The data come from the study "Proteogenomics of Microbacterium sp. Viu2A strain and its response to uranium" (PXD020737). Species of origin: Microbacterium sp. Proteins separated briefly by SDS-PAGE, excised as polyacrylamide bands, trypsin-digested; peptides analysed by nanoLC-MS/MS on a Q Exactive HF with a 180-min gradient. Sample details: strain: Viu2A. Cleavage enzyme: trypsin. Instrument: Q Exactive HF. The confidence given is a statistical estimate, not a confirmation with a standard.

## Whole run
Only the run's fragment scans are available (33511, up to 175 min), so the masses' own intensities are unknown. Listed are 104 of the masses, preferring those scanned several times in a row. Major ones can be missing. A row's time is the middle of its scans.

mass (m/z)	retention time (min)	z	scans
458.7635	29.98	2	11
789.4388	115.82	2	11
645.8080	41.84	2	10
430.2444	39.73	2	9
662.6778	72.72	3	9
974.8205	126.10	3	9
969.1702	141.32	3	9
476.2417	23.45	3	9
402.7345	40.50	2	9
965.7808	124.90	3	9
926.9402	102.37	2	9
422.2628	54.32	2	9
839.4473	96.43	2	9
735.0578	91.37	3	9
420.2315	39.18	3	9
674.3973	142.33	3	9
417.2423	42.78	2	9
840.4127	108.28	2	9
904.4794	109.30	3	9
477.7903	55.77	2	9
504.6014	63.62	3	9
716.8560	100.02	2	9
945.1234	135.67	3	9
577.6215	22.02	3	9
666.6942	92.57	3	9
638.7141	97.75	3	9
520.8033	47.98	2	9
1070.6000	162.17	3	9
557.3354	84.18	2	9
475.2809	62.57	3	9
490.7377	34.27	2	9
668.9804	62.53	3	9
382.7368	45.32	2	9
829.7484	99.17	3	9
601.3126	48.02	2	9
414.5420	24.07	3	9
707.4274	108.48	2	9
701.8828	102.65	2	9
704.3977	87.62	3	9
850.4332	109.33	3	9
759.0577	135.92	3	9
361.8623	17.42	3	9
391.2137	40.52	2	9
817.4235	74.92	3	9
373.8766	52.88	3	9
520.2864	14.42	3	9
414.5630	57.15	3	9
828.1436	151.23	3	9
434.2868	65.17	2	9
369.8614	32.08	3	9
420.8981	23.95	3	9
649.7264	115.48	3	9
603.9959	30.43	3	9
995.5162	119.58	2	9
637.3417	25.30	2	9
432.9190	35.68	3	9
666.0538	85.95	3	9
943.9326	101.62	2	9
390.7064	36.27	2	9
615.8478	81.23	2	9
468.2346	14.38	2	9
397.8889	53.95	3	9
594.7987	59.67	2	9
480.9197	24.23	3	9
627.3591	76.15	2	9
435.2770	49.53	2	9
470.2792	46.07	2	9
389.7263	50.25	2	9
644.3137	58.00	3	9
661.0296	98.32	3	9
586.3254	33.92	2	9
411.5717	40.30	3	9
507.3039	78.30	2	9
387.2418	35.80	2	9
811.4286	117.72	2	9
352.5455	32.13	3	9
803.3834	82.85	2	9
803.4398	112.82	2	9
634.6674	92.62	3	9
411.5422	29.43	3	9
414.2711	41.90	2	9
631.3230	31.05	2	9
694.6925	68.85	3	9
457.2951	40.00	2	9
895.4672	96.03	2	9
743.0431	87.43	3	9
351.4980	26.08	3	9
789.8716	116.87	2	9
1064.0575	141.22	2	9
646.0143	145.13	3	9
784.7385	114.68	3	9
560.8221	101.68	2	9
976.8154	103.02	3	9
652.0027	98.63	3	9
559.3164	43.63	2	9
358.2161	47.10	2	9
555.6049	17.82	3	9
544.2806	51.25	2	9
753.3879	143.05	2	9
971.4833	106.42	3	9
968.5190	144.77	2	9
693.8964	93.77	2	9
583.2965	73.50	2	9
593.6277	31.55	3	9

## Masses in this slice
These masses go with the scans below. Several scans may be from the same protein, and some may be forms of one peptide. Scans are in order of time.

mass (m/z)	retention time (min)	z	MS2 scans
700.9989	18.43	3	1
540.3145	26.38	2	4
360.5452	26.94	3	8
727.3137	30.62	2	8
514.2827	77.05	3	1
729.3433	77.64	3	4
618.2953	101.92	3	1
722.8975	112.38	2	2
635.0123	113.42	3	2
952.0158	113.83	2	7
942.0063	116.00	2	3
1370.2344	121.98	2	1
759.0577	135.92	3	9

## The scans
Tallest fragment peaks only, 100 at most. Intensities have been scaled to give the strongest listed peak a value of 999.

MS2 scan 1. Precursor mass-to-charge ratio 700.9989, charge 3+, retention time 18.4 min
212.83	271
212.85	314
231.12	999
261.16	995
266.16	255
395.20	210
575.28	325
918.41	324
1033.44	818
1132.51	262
Peptide: KHEGSSGASKVDDIDQADGGK
Conf.: strong
Close rivals: -
Source protein: DUF937 domain-containing protein (F6W70_12470, A0AAD3ZY35, Microbacterium maritypicum)
Marked peaks: 261.16 is y3 | 575.28 is y6 | 918.41 is y9 | 1033.44 is y10 | 1132.51 is y11 | 266.16 is b2 | 395.20 is b3

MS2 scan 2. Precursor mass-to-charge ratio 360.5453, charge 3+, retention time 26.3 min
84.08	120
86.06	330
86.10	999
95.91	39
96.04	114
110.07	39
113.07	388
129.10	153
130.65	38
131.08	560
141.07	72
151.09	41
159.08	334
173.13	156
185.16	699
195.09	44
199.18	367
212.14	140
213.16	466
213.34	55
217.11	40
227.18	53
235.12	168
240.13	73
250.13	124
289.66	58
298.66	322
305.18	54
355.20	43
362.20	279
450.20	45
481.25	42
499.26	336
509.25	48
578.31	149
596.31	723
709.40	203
Peptide: GTVILPHGTGK
Conf.: very strong
Close rivals: -
Source protein: 50S ribosomal protein L1 (rplA, A0ACD4B4H9, Microbacterium maritypicum)
Marked peaks: 305.18 is y3 | 362.20 is y4 | 499.26 is y5 | 250.13 is y5^2 | 596.31 is y6 | 298.66 is y6^2 | 709.40 is y7 | 355.20 is y7^2 | 159.08 is b2 | 129.10 is y1-18 | 481.25 is y5-18 | 578.31 is y6-18 | 289.66 is y6-18^2 | 141.07 is b2-18 | 240.13 is b3-18 | 131.08 is a2 | 185.16 is internal-VI-28 | 195.09 is internal-HG | 199.18 is internal-IL-28 | 213.16 is internal-VI | 227.18 is internal-IL | 235.12 is internal-PH | 84.08 is K-17 immonium | 86.10 is L/I immonium | 110.07 is H immonium

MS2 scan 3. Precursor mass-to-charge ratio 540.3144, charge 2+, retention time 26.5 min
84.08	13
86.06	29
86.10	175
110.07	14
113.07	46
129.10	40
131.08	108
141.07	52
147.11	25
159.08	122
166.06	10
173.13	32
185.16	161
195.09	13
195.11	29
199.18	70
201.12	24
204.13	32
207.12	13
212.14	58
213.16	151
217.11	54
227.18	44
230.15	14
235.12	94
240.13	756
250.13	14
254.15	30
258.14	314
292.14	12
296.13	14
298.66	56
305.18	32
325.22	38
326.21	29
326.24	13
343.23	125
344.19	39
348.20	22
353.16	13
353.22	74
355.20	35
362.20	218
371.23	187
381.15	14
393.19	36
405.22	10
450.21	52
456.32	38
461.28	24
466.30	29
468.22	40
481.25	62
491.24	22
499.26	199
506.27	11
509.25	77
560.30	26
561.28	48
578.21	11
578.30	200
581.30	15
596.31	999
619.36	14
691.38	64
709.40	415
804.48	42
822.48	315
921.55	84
Same neutral mass as scan 2, at another charge and at about the same time. The peaks in common include scan 2's y3, y4, y5, y5^2, y6, y6^2, y7 and y7^2.
Peptide: GTVILPHGTGK
Conf.: very strong
Close rivals: -
Source protein: 50S ribosomal protein L1 (rplA, A0ACD4B4H9, Microbacterium maritypicum)
Marked peaks: 147.11 is y1 | 204.13 is y2 | 305.18 is y3 | 362.20 is y4 | 499.26 is y5 | 250.13 is y5^2 | 596.31 is y6 | 298.66 is y6^2 | 709.40 is y7 | 355.20 is y7^2 | 822.48 is y8 | 921.55 is y9 | 461.28 is y9^2 | 159.08 is b2 | 258.14 is b3 | 371.23 is b4 | 129.10 is y1-18 | 344.19 is y4-18 | 481.25 is y5-18 | 578.30 is y6-18 | 691.38 is y7-18 | 804.48 is y8-18 | 141.07 is b2-18 | 240.13 is b3-18 | 353.22 is b4-18 | 466.30 is b5-18 | 131.08 is a2 | 230.15 is a3 | 343.23 is a4 | 173.13 is internal-TV-28 | 185.16 is internal-VI-28 | 195.09 is internal-HG | 199.18 is internal-IL-28 | 201.12 is internal-TV | 207.12 is internal-PH-28 | 213.16 is internal-VI | 227.18 is internal-IL | 235.12 is internal-PH | 292.14 is internal-PHG | 296.13 is internal-HGT | 326.24 is internal-VIL | 348.20 is internal-LPH | 393.19 is internal-PHGT | 405.22 is internal-LPHG | 450.21 is internal-PHGTG | 84.08 is K-17 immonium | 86.10 is L/I immonium | 110.07 is H immonium

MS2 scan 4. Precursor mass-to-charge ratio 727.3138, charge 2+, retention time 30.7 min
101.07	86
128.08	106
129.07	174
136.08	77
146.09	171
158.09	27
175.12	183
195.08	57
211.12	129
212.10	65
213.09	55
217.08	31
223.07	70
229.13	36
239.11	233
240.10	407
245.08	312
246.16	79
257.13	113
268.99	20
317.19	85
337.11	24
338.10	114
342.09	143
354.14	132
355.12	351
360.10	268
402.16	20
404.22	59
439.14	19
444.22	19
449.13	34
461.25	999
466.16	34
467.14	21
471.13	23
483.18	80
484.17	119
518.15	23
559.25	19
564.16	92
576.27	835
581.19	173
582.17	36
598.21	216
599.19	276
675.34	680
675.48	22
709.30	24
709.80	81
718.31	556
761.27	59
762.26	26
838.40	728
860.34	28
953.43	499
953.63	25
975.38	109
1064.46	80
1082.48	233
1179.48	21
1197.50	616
Peptide: QQDEDYVDGSAAR
Conf.: very strong
Close rivals: -
Source protein: Ketol-acid reductoisomerase (ilvC, A0ACD4B1R5, Microbacterium maritypicum)
Marked peaks: 175.12 is y1 | 246.16 is y2 | 317.19 is y3 | 404.22 is y4 | 461.25 is y5 | 576.27 is y6 | 675.34 is y7 | 838.40 is y8 | 953.43 is y9 | 1082.48 is y10 | 1197.50 is y11 | 257.13 is b2 | 158.09 is y1-17 | 444.22 is y5-17 | 559.25 is y6-17 | 1064.46 is y10-18 | 1179.48 is y11-18 | 239.11 is b2-18 | 240.10 is b2-17 | 354.14 is b3-18 | 355.12 is b3-17 | 483.18 is b4-18 | 484.17 is b4-17 | 598.21 is b5-18 | 599.19 is b5-17 | 761.27 is b6-18 | 762.26 is b6-17 | 860.34 is b7-18 | 975.38 is b8-18 | 101.07 is a1 | 229.13 is a2 | 718.31 is precursor-18^2 | 217.08 is internal-DE-28 | 245.08 is internal-DE | 342.09 is internal-DED-18 | 360.10 is internal-DED | 136.08 is Y immonium

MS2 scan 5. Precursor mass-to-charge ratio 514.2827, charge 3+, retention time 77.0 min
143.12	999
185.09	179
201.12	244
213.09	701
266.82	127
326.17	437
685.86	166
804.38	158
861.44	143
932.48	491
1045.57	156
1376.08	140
Peptide: GIPDIIAVERDASGK
Conf.: strong
Close rivals: -
Source protein: Ketol-acid reductoisomerase (ilvC, A0ACD4B1R5, Microbacterium maritypicum)
Marked peaks: 861.44 is y8 | 932.48 is y9 | 1045.57 is y10 | 685.86 is y13^2 | 143.12 is a2 | 185.09 is internal-PD-28 | 213.09 is internal-PD | 326.17 is internal-IPD

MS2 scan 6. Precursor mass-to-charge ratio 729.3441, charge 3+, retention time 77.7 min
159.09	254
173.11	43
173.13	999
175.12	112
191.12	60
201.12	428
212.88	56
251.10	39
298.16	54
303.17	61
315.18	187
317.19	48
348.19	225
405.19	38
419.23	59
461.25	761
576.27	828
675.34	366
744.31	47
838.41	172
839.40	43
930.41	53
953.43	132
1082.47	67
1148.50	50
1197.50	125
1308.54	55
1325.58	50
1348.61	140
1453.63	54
Relative to scan 4, this peptide measures about 732.40 Da heavier. Shared peaks include that scan's y3, y5, y6, y7, y8, y9, y10 and y11.
Peptide: SLFAWKQQDEDYVDGSAAR
Conf.: very strong
Close rivals: -
Source protein: Ketol-acid reductoisomerase (ilvC, A0ACD4B1R5, Microbacterium maritypicum)
Marked peaks: 175.12 is y1 | 317.19 is y3 | 461.25 is y5 | 576.27 is y6 | 675.34 is y7 | 838.41 is y8 | 953.43 is y9 | 1082.47 is y10 | 1197.50 is y11 | 1325.58 is y12 | 1453.63 is y13 | 201.12 is b2 | 348.19 is b3 | 419.23 is b4 | 1348.61 is b11 | 1308.54 is y12-17 | 173.13 is a2 | 315.18 is internal-WK | 405.19 is internal-FAW | 159.09 is W immonium

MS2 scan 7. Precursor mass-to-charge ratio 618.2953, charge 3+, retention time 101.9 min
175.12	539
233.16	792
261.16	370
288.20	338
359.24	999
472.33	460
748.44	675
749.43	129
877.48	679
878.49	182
Peptide: FIDDQDNGAEEFLALR
Conf.: strong
Close rivals: -
Source protein: Ketol-acid reductoisomerase (ilvC, A0ACD4B1R5, Microbacterium maritypicum)
Marked peaks: 175.12 is y1 | 288.20 is y2 | 359.24 is y3 | 472.33 is y4 | 748.44 is y6 | 877.48 is y7 | 261.16 is b2 | 233.16 is a2

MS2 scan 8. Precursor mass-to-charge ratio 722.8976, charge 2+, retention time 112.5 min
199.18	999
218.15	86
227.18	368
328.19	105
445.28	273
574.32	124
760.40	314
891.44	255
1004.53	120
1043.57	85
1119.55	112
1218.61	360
Peptide: LIVDLMWEGGIAK
Conf.: very strong
Close rivals: -
Source protein: Ketol-acid reductoisomerase (ilvC, A0ACD4B1R5, Microbacterium maritypicum)
Marked peaks: 218.15 is y2 | 445.28 is y5 | 574.32 is y6 | 760.40 is y7 | 891.44 is y8 | 1004.53 is y9 | 1119.55 is y10 | 1218.61 is y11 | 227.18 is b2 | 199.18 is a2 | 328.19 is internal-IVD

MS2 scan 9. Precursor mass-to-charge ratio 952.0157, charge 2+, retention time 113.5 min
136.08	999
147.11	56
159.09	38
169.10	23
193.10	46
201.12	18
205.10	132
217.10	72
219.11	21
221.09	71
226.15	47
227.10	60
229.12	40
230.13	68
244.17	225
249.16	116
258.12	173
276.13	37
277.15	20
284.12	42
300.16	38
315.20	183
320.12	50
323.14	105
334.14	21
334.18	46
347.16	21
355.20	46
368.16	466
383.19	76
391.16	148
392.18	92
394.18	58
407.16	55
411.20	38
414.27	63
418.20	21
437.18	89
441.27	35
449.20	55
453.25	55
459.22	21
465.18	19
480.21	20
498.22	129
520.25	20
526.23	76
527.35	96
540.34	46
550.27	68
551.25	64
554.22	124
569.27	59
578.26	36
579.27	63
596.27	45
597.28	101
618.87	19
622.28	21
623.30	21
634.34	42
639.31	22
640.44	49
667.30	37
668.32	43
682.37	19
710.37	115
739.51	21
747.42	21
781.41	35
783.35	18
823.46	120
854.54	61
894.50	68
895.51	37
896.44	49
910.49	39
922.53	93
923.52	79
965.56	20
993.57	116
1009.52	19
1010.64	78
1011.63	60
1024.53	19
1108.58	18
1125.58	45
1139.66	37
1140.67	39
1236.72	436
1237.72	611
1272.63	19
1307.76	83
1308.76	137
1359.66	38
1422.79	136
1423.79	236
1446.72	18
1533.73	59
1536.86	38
Peptide: FGYIDAPEGVDVILVAPK
Conf.: very strong
Close rivals: -
Source protein: Ketol-acid reductoisomerase (ilvC, A0ACD4B1R5, Microbacterium maritypicum)
Marked peaks: 147.11 is y1 | 244.17 is y2 | 315.20 is y3 | 414.27 is y4 | 527.35 is y5 | 640.44 is y6 | 739.51 is y7 | 854.54 is y8 | 1139.66 is y11 | 1236.72 is y12 | 618.87 is y12^2 | 1307.76 is y13 | 1422.79 is y14 | 205.10 is b2 | 368.16 is b3 | 596.27 is b5 | 667.30 is b6 | 226.15 is y2-18 | 578.26 is b5-18 | 639.31 is a6 | 284.12 is internal-DAP | 300.16 is internal-IDA | 334.18 is internal-GYI | 383.19 is internal-PEGV | 392.18 is internal-YID | 441.27 is internal-DVIL | 449.20 is internal-GYID | 498.22 is internal-PEGVD | 136.08 is Y immonium | 1140.67 is y11 13C | 1237.72 is y12 13C | 1423.79 is y14 13C

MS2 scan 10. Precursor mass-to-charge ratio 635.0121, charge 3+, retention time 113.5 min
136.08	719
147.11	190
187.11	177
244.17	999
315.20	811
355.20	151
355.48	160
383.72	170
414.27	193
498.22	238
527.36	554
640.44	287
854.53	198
The same neutral mass as scan 9, in a different charge state and at about the same time. Shared peaks include scan 9's y1, y2, y3, y4, y5, y6 and y8.
Peptide: FGYIDAPEGVDVILVAPK
Conf.: strong
Close rivals: -
Source protein: Ketol-acid reductoisomerase (ilvC, A0ACD4B1R5, Microbacterium maritypicum)
Marked peaks: 147.11 is y1 | 244.17 is y2 | 315.20 is y3 | 414.27 is y4 | 527.36 is y5 | 640.44 is y6 | 854.53 is y8 | 498.22 is internal-PEGVD | 136.08 is Y immonium

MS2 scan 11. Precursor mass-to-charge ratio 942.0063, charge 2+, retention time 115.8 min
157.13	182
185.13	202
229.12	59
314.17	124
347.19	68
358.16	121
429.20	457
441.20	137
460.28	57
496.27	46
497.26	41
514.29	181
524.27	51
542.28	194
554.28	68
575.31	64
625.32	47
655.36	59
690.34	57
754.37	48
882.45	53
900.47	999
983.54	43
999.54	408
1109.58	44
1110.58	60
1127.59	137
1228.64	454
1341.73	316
Peptide: no reliable match

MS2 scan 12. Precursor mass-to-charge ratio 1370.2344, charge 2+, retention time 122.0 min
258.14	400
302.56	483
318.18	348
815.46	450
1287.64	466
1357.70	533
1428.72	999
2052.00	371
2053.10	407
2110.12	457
Peptide: VIVFATGPAAEAAIAAGADEVGGAELIQK
Conf.: weak
Close rivals: -
Source protein: 50S ribosomal protein L1 (rplA, A0ACD4B4H9, Microbacterium maritypicum), if the peptide is right
Marked peaks: 815.46 is y8 | 1357.70 is y14 | 1428.72 is y15 | 2110.12 is b24 | 258.14 is y2-17 | 318.18 is internal-VFA

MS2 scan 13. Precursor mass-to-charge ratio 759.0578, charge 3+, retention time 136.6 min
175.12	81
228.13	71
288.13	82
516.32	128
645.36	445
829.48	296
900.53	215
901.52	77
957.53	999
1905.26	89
Peptide: ASFTAEQLNENIGAALEEIVR
Conf.: strong
Close rivals: -
Source protein: 50S ribosomal protein L1 (rplA, A0ACD4B4H9, Microbacterium maritypicum)
Marked peaks: 175.12 is y1 | 516.32 is y4 | 645.36 is y5 | 829.48 is y7 | 900.53 is y8 | 957.53 is y9 | 288.13 is b3-18 | 228.13 is internal-LN

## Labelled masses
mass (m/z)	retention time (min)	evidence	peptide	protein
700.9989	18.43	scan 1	KHEGSSGASKVDDIDQADGGK	DUF937 domain-containing protein (A0AAD3ZY35)
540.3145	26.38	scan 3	GTVILPHGTGK	rplA
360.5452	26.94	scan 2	GTVILPHGTGK	rplA
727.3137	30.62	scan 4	QQDEDYVDGSAAR	ilvC
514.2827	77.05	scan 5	GIPDIIAVERDASGK	ilvC
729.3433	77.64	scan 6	SLFAWKQQDEDYVDGSAAR	ilvC
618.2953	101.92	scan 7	FIDDQDNGAEEFLALR	ilvC
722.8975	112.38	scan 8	LIVDLMWEGGIAK	ilvC
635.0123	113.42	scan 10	FGYIDAPEGVDVILVAPK	ilvC
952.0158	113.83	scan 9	FGYIDAPEGVDVILVAPK	ilvC
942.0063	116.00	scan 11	unassigned	-
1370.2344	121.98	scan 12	VIVFATGPAAEAAIAAGADEVGGAELIQK (uncertain)	rplA, if the peptide is right
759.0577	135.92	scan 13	ASFTAEQLNENIGAALEEIVR	rplA

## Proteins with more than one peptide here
- Scans 2, 3 and 13: 2 peptides of 50S ribosomal protein L1 (rplA, A0ACD4B4H9, Microbacterium maritypicum). These scans cover residues 61-71 and 178-198 of its 229 residues. Scan 12 may belong here too.
- Scans 4, 5, 6, 7, 8, 9 and 10: 6 peptides of Ketol-acid reductoisomerase (ilvC, A0ACD4B1R5, Microbacterium maritypicum). These scans cover residues 115-132, 147-161, 235-247, 292-307 and 324-342 of its 342 residues.